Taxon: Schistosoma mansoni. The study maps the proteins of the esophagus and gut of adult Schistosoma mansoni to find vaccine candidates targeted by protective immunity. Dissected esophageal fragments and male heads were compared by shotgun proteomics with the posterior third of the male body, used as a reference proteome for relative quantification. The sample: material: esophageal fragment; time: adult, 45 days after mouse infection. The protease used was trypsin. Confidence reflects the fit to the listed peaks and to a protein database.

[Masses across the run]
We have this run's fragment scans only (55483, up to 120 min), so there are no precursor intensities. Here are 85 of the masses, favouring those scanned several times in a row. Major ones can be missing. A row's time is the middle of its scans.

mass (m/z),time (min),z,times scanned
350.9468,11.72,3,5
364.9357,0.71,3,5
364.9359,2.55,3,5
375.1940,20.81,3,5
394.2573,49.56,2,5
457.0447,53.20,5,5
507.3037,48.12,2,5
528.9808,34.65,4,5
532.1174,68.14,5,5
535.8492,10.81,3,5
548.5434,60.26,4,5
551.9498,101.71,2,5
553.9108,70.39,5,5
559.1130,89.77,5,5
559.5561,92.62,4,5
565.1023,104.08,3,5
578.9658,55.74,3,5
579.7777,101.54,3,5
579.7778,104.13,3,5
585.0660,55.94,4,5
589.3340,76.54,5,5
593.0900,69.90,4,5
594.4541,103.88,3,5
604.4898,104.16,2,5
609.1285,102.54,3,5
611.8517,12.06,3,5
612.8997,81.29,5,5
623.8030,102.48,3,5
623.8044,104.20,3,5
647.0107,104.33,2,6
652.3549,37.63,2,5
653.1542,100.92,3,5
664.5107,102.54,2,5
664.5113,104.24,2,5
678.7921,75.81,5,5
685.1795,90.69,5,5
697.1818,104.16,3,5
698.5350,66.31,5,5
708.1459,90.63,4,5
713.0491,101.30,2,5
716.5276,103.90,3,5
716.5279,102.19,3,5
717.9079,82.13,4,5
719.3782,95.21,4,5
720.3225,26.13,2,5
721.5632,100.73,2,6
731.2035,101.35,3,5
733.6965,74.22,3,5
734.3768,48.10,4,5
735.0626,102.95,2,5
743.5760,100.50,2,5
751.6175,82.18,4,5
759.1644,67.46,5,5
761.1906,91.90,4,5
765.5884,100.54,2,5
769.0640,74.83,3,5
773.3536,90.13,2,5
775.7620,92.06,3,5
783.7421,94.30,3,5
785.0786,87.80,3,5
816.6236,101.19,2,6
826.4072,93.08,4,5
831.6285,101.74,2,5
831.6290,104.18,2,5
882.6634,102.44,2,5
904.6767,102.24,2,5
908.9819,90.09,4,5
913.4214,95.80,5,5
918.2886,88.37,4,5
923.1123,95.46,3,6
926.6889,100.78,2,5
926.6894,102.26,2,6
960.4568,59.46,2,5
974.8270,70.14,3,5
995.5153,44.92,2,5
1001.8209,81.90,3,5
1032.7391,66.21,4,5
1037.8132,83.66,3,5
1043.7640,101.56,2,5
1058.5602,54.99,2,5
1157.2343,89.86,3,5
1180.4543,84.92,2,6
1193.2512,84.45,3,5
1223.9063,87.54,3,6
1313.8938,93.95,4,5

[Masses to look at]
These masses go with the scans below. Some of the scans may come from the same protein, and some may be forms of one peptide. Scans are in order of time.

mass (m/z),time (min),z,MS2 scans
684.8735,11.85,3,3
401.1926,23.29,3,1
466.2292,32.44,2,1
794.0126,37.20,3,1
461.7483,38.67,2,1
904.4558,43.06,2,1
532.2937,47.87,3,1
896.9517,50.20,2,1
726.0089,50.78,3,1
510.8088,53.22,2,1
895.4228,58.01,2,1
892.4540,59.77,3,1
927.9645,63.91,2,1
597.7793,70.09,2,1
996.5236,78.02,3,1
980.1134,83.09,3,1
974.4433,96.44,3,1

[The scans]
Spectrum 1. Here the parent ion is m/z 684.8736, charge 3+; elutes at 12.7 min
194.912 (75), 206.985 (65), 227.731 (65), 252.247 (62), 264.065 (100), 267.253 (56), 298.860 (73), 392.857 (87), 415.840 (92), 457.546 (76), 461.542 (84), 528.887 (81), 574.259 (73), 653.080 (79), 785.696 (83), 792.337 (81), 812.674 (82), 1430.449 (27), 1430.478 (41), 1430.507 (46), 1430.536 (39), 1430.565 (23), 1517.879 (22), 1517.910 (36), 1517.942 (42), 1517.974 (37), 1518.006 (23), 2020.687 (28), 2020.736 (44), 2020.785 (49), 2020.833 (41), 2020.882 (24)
Assignment: unknown

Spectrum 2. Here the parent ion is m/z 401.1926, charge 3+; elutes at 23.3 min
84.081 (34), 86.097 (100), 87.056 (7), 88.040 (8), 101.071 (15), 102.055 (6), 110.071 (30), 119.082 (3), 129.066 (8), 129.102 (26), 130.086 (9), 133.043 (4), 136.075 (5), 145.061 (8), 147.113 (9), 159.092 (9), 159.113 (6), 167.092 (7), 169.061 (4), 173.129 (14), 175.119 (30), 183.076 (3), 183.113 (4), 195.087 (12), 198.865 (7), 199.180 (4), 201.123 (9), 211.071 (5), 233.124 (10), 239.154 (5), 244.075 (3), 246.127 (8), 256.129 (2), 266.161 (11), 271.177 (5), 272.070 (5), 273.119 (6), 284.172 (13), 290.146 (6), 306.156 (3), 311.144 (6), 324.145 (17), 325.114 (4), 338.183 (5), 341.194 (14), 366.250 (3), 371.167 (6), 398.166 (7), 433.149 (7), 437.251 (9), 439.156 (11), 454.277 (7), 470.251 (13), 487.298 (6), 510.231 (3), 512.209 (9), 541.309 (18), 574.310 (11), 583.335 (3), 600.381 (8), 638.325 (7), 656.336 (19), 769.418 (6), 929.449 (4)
Assignment: SGQC[Carbamidomethyl]LDSLGHK (secure)
Source protein: Polypeptide N-acetylgalactosaminyltransferase (A0A5K4F6W6)
Fragment assignments:
- 84.08: immonium K-17
- 86.10: immonium L/I
- 88.04: immonium D
- 101.07: immonium Q
- 110.07: immonium H
- 129.10: y1-18
- 130.09: y1-17
- 133.04: immonium C(cam)
- 145.06: b2
- 147.11: y1
- 266.16: y2-18
- 273.12: b3
- 284.17: y2
- 341.19: y3
- 433.15: b4
- 437.25: y4-17
- 454.28: y4
- 541.31: y5
- 638.33: y6-18
- 656.34: y6
- 769.42: y7
- 929.45: y8

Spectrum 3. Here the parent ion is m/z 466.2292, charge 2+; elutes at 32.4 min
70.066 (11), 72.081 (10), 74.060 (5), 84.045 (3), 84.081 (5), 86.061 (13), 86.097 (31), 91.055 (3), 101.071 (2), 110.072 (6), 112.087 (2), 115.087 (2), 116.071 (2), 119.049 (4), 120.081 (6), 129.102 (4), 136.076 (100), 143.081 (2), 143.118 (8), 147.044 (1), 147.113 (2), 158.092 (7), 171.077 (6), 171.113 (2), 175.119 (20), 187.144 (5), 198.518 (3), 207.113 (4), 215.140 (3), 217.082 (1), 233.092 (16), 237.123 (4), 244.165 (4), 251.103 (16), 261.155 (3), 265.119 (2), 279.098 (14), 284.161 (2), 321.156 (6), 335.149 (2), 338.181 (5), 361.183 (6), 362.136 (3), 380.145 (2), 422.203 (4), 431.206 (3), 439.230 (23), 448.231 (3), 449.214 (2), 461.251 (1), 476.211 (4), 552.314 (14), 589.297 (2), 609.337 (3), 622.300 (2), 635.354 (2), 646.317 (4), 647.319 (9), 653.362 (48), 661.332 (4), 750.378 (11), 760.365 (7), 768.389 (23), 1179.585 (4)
Assignment: YDTLTYR (secure)
Source protein: 26S proteasome non-ATPase regulatory subunit 2 (A0A3Q0KB89)
Fragment assignments:
- 74.06: immonium T
- 86.10: immonium L/I
- 112.09: immonium R-17
- 136.08: immonium Y
- 158.09: y1-17
- 175.12: y1
- 187.14: int(TL-28)
- 215.14: int(TL)
- 217.08: int(DT)
- 237.12: int(TY-28)
- 251.10: a2
- 265.12: int(TY)
- 279.10: b2
- 321.16: y2-17
- 338.18: y2
- 362.14: b3-18
- 380.15: b3
- 422.20: y3-17
- 439.23: y3
- 552.31: y4
- 635.35: y5-18
- 653.36: y5
- 750.38: y6-18
- 768.39: y6

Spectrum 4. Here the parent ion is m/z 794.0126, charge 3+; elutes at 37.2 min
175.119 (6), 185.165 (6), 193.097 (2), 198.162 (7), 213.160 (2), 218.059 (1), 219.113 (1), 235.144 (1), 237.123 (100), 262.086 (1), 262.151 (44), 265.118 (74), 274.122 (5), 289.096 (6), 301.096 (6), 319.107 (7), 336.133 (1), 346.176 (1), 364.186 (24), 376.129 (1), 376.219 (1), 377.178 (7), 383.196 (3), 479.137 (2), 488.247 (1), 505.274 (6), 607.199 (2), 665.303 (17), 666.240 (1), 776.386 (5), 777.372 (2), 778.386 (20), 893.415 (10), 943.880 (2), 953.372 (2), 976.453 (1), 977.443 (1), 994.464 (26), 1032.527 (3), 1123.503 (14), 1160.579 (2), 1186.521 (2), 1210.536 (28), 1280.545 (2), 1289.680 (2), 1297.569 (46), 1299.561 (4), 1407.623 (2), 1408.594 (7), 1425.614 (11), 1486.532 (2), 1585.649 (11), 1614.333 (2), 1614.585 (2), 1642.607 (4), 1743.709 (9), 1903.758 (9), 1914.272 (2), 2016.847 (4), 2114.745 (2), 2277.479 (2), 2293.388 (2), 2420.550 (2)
Assignment: TYVLC[Carbamidomethyl]GTC[Carbamidomethyl]QSSETDLC[Carbamidomethyl]KDSR (secure)
Source protein: Eukaryotic translation initiation factor 2 subunit 2 (C4QPK4)
Fragment assignments:
- 175.12: y1
- 185.17: int(VL-28)
- 213.16: int(VL)
- 218.06: int(C[Carbamidomethyl]G)
- 237.12: a2
- 262.09: int(TC[Carbamidomethyl])
- 262.15: y2
- 265.12: b2
- 274.12: int(LC[Carbamidomethyl])
- 289.10: int(C[Carbamidomethyl]Q)
- 301.10: int(C[Carbamidomethyl]GT-18)
- 319.11: int(C[Carbamidomethyl]GT)
- 346.18: b3-18
- 364.19: b3
- 376.13: int(C[Carbamidomethyl]QS)
- 377.18: y3
- 479.14: int(C[Carbamidomethyl]GTC[Carbamidomethyl])
- 488.25: y4-17
- 505.27: y4
- 665.30: y5
- 778.39: y6
- 893.42: y7
- 976.45: y8-18
- 977.44: y8-17
- 994.46: y8
- 1123.50: y9
- 1210.54: y10
- 1280.55: y11-17
- 1297.57: y11
- 1407.62: y12-18
- 1408.59: y12-17
- 1425.61: y12
- 1585.65: y13
- 1903.76: y16
- 2016.85: y17

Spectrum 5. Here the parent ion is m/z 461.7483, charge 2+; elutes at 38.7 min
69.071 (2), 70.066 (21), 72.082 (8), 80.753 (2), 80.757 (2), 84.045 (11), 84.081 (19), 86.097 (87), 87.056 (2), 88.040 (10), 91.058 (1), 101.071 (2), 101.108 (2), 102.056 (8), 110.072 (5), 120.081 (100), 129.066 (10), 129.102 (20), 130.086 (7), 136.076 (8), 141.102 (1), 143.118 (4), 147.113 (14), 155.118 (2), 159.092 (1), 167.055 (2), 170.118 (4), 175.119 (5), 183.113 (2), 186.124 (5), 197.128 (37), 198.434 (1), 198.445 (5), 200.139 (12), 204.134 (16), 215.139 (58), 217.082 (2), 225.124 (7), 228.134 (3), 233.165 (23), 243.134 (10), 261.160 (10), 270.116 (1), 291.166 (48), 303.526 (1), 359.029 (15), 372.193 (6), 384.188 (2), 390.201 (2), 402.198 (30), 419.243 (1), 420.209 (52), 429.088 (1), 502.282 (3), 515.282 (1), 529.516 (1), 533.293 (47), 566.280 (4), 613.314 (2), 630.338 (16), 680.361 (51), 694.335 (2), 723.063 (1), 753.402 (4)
Assignment: EIFLESGK (secure)
Source protein: 26S proteasome non-ATPase regulatory subunit 2 (A0A3Q0KB89)
Fragment assignments:
- 84.05: immonium E-18
- 84.08: immonium K-17
- 86.10: immonium L/I
- 101.11: immonium K
- 102.06: a1
- 120.08: immonium F
- 129.10: y1-18
- 130.09: y1-17
- 147.11: y1
- 186.12: y2-18
- 204.13: y2
- 215.14: a2
- 217.08: int(ES)
- 225.12: b2-18
- 233.17: int(IF-28)
- 243.13: b2
- 261.16: int(IF)
- 291.17: y3
- 372.19: b3-18
- 390.20: b3
- 402.20: y4-18
- 420.21: y4
- 515.28: y5-18
- 533.29: y5
- 680.36: y6

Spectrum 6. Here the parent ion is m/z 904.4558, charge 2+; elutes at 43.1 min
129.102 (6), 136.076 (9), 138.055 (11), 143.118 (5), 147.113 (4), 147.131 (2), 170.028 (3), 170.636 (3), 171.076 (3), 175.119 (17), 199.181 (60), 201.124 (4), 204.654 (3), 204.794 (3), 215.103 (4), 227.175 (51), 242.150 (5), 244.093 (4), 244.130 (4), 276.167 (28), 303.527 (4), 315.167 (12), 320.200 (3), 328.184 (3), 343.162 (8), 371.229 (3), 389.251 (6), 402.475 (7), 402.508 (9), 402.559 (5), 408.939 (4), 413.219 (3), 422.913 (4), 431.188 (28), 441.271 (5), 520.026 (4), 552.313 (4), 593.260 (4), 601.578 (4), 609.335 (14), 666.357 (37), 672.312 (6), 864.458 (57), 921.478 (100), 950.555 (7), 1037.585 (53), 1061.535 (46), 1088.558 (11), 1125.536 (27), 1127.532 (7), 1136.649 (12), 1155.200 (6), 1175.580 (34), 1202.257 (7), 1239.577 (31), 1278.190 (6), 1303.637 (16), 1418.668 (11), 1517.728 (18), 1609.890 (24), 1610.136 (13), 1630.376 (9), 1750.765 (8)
Assignment: IIVDQNGM[Oxidation]GPTGGYITR (secure)
Source protein: Synaptosomal-associated protein (G4V9U7)
Fragment assignments:
- 136.08: immonium Y
- 175.12: y1
- 199.18: a2
- 215.10: int(VD)
- 227.18: b2
- 244.09: int(DQ)
- 276.17: y2
- 328.18: int(IVD)
- 343.16: int(VDQ)
- 389.25: y3
- 441.27: b4
- 552.31: y4
- 609.34: y5
- 666.36: y6
- 864.46: y8
- 921.48: y9
- 1061.54: y11-64
- 1125.54: y11
- 1175.58: y12-64
- 1239.58: y12
- 1303.64: y13-64
- 1418.67: y14-64
- 1517.73: y15-64

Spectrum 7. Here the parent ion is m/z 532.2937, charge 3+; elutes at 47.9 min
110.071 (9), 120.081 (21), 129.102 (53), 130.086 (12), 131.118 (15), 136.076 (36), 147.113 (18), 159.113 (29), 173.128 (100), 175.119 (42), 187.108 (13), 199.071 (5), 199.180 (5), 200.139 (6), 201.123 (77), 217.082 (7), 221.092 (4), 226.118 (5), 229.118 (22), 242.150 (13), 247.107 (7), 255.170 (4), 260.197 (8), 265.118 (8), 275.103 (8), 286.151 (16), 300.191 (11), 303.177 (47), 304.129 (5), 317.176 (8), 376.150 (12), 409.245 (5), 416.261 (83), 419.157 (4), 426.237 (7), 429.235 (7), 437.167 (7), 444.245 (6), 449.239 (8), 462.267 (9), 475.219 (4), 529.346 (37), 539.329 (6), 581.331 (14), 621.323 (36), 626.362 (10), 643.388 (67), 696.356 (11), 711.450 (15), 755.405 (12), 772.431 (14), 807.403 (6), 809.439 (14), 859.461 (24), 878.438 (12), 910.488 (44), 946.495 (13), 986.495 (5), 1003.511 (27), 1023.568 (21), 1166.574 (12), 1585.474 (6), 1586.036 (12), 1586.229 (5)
Assignment: IQSDKLTLDSSFIK (probable)
Source protein: Acyl carrier protein (G4VSN6)
Fragment assignments:
- 120.08: immonium F
- 129.10: y1-18
- 130.09: y1-17
- 147.11: y1
- 242.15: b2
- 260.20: y2
- 581.33: y5
- 696.36: y6
- 809.44: y7
- 910.49: y8
- 1023.57: y9
Further peaks fit a co-eluting peptide: SLVEYGSSENLIQR (3+, m/z 532.27): y1 175.12, b2 201.12, b3 300.19, y2 303.18, y3 416.26, b4 429.24, y4 529.35, y5 643.39, y6 772.43, y7 859.46, y8 946.50, y9 1003.51, y10 1166.57

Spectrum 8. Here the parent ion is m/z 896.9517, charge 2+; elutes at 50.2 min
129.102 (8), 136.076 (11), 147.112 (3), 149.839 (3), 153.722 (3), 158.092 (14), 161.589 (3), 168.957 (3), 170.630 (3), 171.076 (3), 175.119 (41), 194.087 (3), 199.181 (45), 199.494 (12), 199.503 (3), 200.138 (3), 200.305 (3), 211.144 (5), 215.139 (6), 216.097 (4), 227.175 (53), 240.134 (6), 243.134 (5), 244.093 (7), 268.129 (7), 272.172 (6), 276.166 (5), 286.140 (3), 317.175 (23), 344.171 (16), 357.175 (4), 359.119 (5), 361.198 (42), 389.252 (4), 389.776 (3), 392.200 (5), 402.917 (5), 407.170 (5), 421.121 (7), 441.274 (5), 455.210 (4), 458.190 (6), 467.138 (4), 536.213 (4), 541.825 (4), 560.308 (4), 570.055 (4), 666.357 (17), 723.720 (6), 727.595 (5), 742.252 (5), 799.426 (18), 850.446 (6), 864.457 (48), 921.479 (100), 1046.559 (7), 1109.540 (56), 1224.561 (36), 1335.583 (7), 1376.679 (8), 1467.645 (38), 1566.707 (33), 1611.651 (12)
Compared with scan 6, the neutral mass is about 15.01 Da lighter. Shared peaks include scan 6's b2, b4, y1, y2, y3, y6, y8 and y9. Moved by the same mass: scan 6's y12 to 1224.56.
Assignment: IIVDQN[Deamidated]GMGPTGGYITR (secure)
Source protein: Synaptosomal-associated protein (G4V9U7)
Fragment assignments:
- 136.08: immonium Y
- 158.09: y1-17
- 175.12: y1
- 199.18: a2
- 215.14: int(IT)
- 216.10: int(TGG)
- 227.18: b2
- 244.09: int(DQ)
- 276.17: y2
- 359.12: int(DQN[Deamidated])
- 389.25: y3
- 441.27: b4
- 458.19: int(VDQN[Deamidated])
- 666.36: y6
- 864.46: y8
- 921.48: y9
- 1109.54: y11
- 1224.56: y12
- 1467.65: y14
- 1566.71: y15

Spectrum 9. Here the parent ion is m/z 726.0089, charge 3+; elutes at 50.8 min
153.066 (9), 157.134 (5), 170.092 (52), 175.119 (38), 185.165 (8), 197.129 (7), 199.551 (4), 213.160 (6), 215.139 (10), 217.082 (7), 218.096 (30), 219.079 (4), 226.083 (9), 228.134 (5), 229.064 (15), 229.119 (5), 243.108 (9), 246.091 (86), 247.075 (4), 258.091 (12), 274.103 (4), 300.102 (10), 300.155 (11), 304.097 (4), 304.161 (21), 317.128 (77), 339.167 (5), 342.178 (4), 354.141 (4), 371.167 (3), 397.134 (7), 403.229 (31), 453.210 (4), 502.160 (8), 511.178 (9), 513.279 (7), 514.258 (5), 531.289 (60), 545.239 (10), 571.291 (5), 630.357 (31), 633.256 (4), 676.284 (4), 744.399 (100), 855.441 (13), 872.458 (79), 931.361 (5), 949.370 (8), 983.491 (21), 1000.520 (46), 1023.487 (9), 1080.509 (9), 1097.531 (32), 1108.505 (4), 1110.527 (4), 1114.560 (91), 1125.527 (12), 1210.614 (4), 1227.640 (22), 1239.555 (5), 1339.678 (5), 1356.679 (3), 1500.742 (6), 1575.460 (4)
Assignment: NMAIDMGSEINQQNVQVER (secure)
Source protein: Synaptosomal-associated protein (G4V9U7)
Fragment assignments:
- 175.12: y1
- 217.08: int(SE)
- 218.10: a2
- 219.08: int(DM-28)
- 228.13: int(IN)
- 229.06: b2-17
- 229.12: int(ID)
- 243.11: int(NQ)
- 246.09: b2
- 247.08: int(DM)
- 274.10: int(GSE)
- 300.10: b3-17
- 300.16: int(AID)
- 304.10: int(DMG)
- 304.16: y2
- 317.13: b3
- 342.18: int(QNV)
- 371.17: int(NQQ)
- 403.23: y3
- 513.28: y4-18
- 514.26: y4-17
- 531.29: y4
- 545.24: b5
- 630.36: y5
- 676.28: b6
- 744.40: y6
- 872.46: y7
- 931.36: b9-18
- 949.37: b9
- 983.49: y8-17
- 1000.52: y8
- 1097.53: y9-17
- 1114.56: y9
- 1210.61: y10-17
- 1227.64: y10
- 1356.68: y11
- 1500.74: y13

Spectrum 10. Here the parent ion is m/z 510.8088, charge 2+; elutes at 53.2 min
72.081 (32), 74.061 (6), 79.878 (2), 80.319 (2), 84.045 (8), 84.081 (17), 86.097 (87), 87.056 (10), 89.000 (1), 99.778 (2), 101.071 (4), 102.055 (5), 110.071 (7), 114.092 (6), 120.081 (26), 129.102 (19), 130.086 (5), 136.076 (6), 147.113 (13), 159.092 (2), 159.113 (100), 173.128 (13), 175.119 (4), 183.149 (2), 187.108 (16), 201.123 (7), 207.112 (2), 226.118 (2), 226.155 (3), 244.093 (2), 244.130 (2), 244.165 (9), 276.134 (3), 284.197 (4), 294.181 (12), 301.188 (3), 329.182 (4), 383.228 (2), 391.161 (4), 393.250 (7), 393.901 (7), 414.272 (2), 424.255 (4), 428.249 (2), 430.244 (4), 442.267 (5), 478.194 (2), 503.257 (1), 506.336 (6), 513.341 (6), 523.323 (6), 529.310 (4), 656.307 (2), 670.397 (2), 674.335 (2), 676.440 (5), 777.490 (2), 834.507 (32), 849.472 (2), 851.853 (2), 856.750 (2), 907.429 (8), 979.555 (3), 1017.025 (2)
Assignment: SVGTGILVFK (secure)
Source protein: Polypeptide N-acetylgalactosaminyltransferase (A0A5K4F6W6)
Fragment assignments:
- 72.08: immonium V
- 74.06: immonium T
- 84.08: immonium K-17
- 86.10: immonium L/I
- 120.08: immonium F
- 129.10: y1-18
- 130.09: y1-17
- 147.11: y1
- 159.11: a2
- 187.11: b2
- 226.12: b3-18
- 244.13: b3
- 284.20: int(GIL)
- 294.18: y2
- 329.18: int(GTGI)
- 393.25: y3
- 506.34: y4
- 676.44: y6
- 777.49: y7
- 834.51: y8

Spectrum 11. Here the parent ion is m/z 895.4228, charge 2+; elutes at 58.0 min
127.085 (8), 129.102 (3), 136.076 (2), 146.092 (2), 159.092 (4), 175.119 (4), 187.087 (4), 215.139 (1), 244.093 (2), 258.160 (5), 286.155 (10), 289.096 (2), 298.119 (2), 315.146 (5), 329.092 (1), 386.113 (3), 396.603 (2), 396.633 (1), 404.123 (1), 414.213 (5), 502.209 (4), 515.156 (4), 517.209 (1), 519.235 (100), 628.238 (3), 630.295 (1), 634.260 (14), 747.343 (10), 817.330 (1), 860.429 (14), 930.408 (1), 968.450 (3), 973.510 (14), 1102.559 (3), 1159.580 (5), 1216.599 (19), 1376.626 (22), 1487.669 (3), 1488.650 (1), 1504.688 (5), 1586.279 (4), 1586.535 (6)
Assignment: VWQC[Carbamidomethyl]GGELLIDPC[Carbamidomethyl]SR (secure)
Source protein: Polypeptide N-acetylgalactosaminyltransferase (A0A5K4F6W6)
Fragment assignments:
- 159.09: immonium W
- 175.12: y1
- 244.09: int(GGE)
- 258.16: a2
- 286.16: b2
- 289.10: int(QC[Carbamidomethyl])
- 315.15: int(WQ)
- 404.12: int(C[Carbamidomethyl]GGE)
- 414.21: b3
- 502.21: y4-17
- 519.24: y4
- 634.26: y5
- 747.34: y6
- 817.33: b7
- 860.43: y7
- 930.41: b8
- 973.51: y8
- 1102.56: y9
- 1159.58: y10
- 1216.60: y11
- 1376.63: y12
- 1487.67: y13-17
- 1504.69: y13

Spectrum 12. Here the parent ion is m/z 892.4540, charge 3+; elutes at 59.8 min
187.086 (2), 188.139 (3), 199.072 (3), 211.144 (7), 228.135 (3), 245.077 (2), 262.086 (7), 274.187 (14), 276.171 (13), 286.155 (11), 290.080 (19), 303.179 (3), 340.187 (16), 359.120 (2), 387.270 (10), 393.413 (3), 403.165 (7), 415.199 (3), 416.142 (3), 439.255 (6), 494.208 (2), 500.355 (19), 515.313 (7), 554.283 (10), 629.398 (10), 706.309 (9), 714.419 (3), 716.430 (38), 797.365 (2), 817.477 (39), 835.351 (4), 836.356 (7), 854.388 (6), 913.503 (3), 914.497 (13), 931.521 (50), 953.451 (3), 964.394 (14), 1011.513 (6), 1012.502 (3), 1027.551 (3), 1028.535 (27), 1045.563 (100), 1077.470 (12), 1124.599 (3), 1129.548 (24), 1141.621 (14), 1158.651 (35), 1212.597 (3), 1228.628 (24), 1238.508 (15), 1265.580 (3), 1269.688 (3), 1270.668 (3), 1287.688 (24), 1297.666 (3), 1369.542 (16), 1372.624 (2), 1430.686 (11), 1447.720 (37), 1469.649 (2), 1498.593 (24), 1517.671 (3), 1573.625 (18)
Assignment: FKPIEVDENGVC[Carbamidomethyl]ELNNTSELIVR (secure)
Source protein: Eukaryotic translation initiation factor 2 subunit 2 (C4QPK4)
Fragment assignments:
- 211.14: int(PI)
- 228.14: int(LN)
- 245.08: int(DE)
- 262.09: int(C[Carbamidomethyl]E-28)
- 274.19: y2
- 276.17: b2
- 290.08: int(C[Carbamidomethyl]E)
- 340.19: int(PIE)
- 359.12: int(DEN)
- 387.27: y3
- 403.17: int(C[Carbamidomethyl]EL)
- 416.14: int(DENG)
- 439.26: int(PIEV)
- 500.36: y4
- 554.28: int(PIEVD)
- 629.40: y5
- 714.42: b6
- 716.43: y6
- 817.48: y7
- 913.50: y8-18
- 914.50: y8-17
- 931.52: y8
- 1027.55: y9-18
- 1028.54: y9-17
- 1045.56: y9
- 1129.55: b10
- 1141.62: y10-17
- 1158.65: y10
- 1228.63: b11
- 1269.69: y11-18
- 1270.67: y11-17
- 1287.69: y11
- 1430.69: y12-17
- 1447.72: y12
Further peaks fit a co-eluting peptide: VWEMC[Carbamidomethyl]IEEGC[Carbamidomethyl]WQR (2+, m/z 891.87): b2 286.16, y2 303.18, b3 415.20, y5 706.31, y6 835.35, y7 964.39

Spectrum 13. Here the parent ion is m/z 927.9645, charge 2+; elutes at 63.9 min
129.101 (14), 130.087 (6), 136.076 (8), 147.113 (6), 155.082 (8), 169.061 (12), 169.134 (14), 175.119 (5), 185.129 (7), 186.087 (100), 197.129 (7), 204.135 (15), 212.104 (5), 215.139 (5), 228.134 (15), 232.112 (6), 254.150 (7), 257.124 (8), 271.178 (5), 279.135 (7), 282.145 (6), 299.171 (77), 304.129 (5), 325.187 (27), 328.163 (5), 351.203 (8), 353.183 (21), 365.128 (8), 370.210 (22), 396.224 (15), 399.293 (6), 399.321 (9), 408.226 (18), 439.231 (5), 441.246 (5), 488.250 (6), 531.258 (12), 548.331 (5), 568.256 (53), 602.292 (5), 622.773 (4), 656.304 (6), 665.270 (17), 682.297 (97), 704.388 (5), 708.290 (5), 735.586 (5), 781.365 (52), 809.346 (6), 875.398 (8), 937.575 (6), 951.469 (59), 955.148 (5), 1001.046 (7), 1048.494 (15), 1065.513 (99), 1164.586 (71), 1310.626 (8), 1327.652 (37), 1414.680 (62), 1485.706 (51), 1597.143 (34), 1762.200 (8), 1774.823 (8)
Assignment: ANLAASYVNGLVNC[Carbamidomethyl]GFGK (secure)
Source protein: 26S proteasome non-ATPase regulatory subunit 2 (A0A3Q0KB89)
Fragment assignments:
- 129.10: y1-18
- 130.09: y1-17
- 136.08: immonium Y
- 147.11: y1
- 169.06: b2-17
- 185.13: int(LA)
- 186.09: b2
- 204.14: y2
- 228.13: int(NL)
- 271.18: a3
- 282.15: b3-17
- 299.17: b3
- 351.20: y3
- 353.18: b4-17
- 365.13: int(C[Carbamidomethyl]GF)
- 370.21: b4
- 408.23: y4
- 441.25: b5
- 568.26: y5
- 665.27: y6-17
- 682.30: y6
- 781.37: y7
- 951.47: y9
- 1048.49: y10-17
- 1065.51: y10
- 1164.59: y11
- 1310.63: y12-17
- 1327.65: y12
- 1414.68: y13
- 1485.71: y14

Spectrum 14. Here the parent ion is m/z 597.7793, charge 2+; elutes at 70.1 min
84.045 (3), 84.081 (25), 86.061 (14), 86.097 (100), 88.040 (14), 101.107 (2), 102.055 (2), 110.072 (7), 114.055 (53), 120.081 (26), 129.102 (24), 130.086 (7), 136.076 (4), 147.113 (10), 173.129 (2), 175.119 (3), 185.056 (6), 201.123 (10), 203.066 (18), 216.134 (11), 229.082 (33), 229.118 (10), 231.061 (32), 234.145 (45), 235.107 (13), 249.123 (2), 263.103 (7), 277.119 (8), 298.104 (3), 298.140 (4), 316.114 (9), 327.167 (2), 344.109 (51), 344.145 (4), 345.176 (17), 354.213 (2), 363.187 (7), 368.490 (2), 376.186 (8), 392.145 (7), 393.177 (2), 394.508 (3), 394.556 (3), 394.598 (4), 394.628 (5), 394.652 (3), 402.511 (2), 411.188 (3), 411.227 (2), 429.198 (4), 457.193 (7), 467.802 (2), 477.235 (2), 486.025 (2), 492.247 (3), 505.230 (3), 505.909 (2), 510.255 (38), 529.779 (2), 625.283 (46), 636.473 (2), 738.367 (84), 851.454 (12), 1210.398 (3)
Assignment: [Acetyl]-ADDILDFESK (secure)
Source protein: Eukaryotic translation initiation factor 2 subunit 2 (C4QPK4)
Fragment assignments:
- 84.05: immonium E-18
- 84.08: immonium K-17
- 86.06: a1
- 86.10: immonium L/I
- 88.04: immonium D
- 101.11: immonium K
- 102.06: immonium E
- 114.06: b1
- 120.08: immonium F
- 129.10: y1-18
- 130.09: y1-17
- 147.11: y1
- 201.12: int(DI-28)
- 203.07: int(DD-28)
- 216.13: y2-18
- 229.08: b2
- 229.12: int(DI)
- 231.06: int(DD)
- 234.15: y2
- 235.11: int(DF-28)
- 249.12: int(FE-28)
- 263.10: int(DF)
- 277.12: int(FE)
- 316.11: a3
- 344.11: b3
- 344.15: int(DDI)
- 345.18: y3-18
- 363.19: y3
- 376.19: int(LDF)
- 392.15: int(DFE)
- 429.20: a4
- 457.19: b4
- 492.25: y4-18
- 505.23: int(LDFE)
- 510.26: y4
- 625.28: y5
- 738.37: y6
- 851.45: y7

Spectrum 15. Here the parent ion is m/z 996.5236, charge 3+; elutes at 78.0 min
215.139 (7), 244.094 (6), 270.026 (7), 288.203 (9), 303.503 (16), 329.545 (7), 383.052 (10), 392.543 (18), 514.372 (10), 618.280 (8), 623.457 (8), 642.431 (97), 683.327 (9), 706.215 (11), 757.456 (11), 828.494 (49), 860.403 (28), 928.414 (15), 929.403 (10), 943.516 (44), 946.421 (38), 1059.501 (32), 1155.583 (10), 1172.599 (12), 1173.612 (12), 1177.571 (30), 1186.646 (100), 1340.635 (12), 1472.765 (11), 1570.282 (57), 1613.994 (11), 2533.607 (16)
Assignment: DQSHLTTYILTELGTQGSVDAN[Deamidated]GALLIR (probable)
Source protein: Eukaryotic translation initiation factor 2 subunit 2 (C4QPK4)
Fragment assignments:
- 215.14: int(LT)
- 244.09: b2
- 288.20: y2
- 514.37: y4
- 642.43: y6
- 757.46: y7
- 828.49: y8
- 928.41: b8-18
- 929.40: b8-17
- 943.52: y9
- 946.42: b8
- 1059.50: b9
- 1155.58: b10-17
- 1172.60: b10
- 1173.61: b10 13C
- 1186.65: y12
- 1472.77: y15

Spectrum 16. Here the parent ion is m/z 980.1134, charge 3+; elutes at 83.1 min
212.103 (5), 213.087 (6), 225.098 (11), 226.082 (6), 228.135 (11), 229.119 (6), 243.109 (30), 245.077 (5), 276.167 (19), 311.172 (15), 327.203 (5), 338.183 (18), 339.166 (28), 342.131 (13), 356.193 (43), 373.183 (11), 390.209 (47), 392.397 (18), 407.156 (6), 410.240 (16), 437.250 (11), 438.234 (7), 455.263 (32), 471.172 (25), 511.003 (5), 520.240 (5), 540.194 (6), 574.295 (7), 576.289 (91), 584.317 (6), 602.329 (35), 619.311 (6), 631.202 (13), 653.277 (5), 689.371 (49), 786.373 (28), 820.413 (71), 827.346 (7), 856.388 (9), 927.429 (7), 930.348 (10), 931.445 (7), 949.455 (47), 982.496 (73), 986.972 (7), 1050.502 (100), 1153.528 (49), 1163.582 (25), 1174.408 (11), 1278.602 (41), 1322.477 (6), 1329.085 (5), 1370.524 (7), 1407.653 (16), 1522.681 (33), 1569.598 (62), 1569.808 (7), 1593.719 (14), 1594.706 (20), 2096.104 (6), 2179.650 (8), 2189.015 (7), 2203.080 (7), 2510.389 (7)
Assignment: QNIVFPDEEC[Carbamidomethyl]LADEDLTEMLWNTR (secure)
Source protein: 26S proteasome non-ATPase regulatory subunit 2 (A0A3Q0KB89)
Fragment assignments:
- 213.09: int(PD)
- 225.10: b2-18
- 226.08: b2-17
- 228.14: int(NI)
- 229.12: int(DL)
- 243.11: b2
- 245.08: int(DE)
- 276.17: y2
- 327.20: int(NIV)
- 338.18: b3-18
- 339.17: b3-17
- 342.13: int(PDE)
- 356.19: b3
- 373.18: y3-17
- 390.21: y3
- 437.25: b4-18
- 438.23: b4-17
- 455.26: b4
- 471.17: int(PDEE)
- 576.29: y4
- 584.32: b5-18
- 602.33: b5
- 631.20: int(PDEEC[Carbamidomethyl])
- 689.37: y5
- 820.41: y6
- 931.45: y7-18
- 949.46: y7
- 1050.50: y8
- 1163.58: y9
- 1278.60: y10
- 1407.65: y11
- 1522.68: y12
- 1593.72: y13

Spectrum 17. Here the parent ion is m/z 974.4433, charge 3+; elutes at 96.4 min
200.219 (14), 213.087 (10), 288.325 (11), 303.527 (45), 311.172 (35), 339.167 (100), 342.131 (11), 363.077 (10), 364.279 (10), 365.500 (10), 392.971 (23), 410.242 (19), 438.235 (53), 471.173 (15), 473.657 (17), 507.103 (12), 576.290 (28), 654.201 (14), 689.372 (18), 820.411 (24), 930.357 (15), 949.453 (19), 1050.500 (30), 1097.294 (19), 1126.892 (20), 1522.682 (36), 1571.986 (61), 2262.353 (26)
Compared with scan 16, the neutral mass is about 17.01 Da lighter. Recurring here: that scan's y4, y5, y6, y7, y8 and y12.
Assignment: [Gln->pyro-Glu]-QNIVFPDEEC[Carbamidomethyl]LADEDLTEMLWNTR (probable)
Source protein: 26S proteasome non-ATPase regulatory subunit 2 (A0A3Q0KB89)
Fragment assignments:
- 213.09: int(PD)
- 311.17: a3
- 339.17: b3
- 342.13: int(PDE)
- 410.24: a4
- 438.24: b4
- 471.17: int(PDEE)
- 576.29: y4
- 689.37: y5
- 820.41: y6
- 949.45: y7
- 1050.50: y8
- 1522.68: y12

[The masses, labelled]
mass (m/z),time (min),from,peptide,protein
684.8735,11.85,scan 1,unassigned,-
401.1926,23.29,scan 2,SGQC[Carbamidomethyl]LDSLGHK,Polypeptide N-acetylgalactosaminyltransferase (A0A5K4F6W6)
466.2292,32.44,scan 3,YDTLTYR,26S proteasome non-ATPase regulatory subunit 2 (A0A3Q0KB89)
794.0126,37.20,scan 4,TYVLC[Carbamidomethyl]GTC[Carbamidomethyl]QSSETDLC[Carbamidomethyl]KDSR,Eukaryotic translation initiation factor 2 subunit 2 (C4QPK4)
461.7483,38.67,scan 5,EIFLESGK,26S proteasome non-ATPase regulatory subunit 2 (A0A3Q0KB89)
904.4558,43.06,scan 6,IIVDQNGM[Oxidation]GPTGGYITR,Synaptosomal-associated protein (G4V9U7)
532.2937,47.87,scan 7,IQSDKLTLDSSFIK,Acyl carrier protein (G4VSN6)
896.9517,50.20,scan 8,IIVDQN[Deamidated]GMGPTGGYITR,Synaptosomal-associated protein (G4V9U7)
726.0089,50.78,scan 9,NMAIDMGSEINQQNVQVER,Synaptosomal-associated protein (G4V9U7)
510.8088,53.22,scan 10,SVGTGILVFK,Polypeptide N-acetylgalactosaminyltransferase (A0A5K4F6W6)
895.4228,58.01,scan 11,VWQC[Carbamidomethyl]GGELLIDPC[Carbamidomethyl]SR,Polypeptide N-acetylgalactosaminyltransferase (A0A5K4F6W6)
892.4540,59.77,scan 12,FKPIEVDENGVC[Carbamidomethyl]ELNNTSELIVR,Eukaryotic translation initiation factor 2 subunit 2 (C4QPK4)
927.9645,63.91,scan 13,ANLAASYVNGLVNC[Carbamidomethyl]GFGK,26S proteasome non-ATPase regulatory subunit 2 (A0A3Q0KB89)
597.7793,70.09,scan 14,[Acetyl]-ADDILDFESK,Eukaryotic translation initiation factor 2 subunit 2 (C4QPK4)
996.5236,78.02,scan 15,DQSHLTTYILTELGTQGSVDAN[Deamidated]GALLIR,Eukaryotic translation initiation factor 2 subunit 2 (C4QPK4)
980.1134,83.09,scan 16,QNIVFPDEEC[Carbamidomethyl]LADEDLTEMLWNTR,26S proteasome non-ATPase regulatory subunit 2 (A0A3Q0KB89)
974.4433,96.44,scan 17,[Gln->pyro-Glu]-QNIVFPDEEC[Carbamidomethyl]LADEDLTEMLWNTR,26S proteasome non-ATPase regulatory subunit 2 (A0A3Q0KB89)

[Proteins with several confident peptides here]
- Scans 2, 10 and 11: 3 peptides of Polypeptide N-acetylgalactosaminyltransferase (A0A5K4F6W6). These scans cover residues 338-352, 449-459 and 500-509 of its 573 residues.
- Scans 3, 5, 13, 16 and 17: 4 peptides of 26S proteasome non-ATPase regulatory subunit 2 (A0A3Q0KB89). These scans cover residues 122-128, 276-283, 306-329 and 374-391 of its 995 residues.
- Scans 4, 12, 14 and 15: 4 peptides of Eukaryotic translation initiation factor 2 subunit 2 (C4QPK4). These scans cover residues 2-11, 95-117, 180-207 and 225-244 of its 281 residues.
- Scans 6, 8 and 9: 2 peptides of Synaptosomal-associated protein (G4V9U7). These scans cover residues 122-138 and 164-182 of its 206 residues.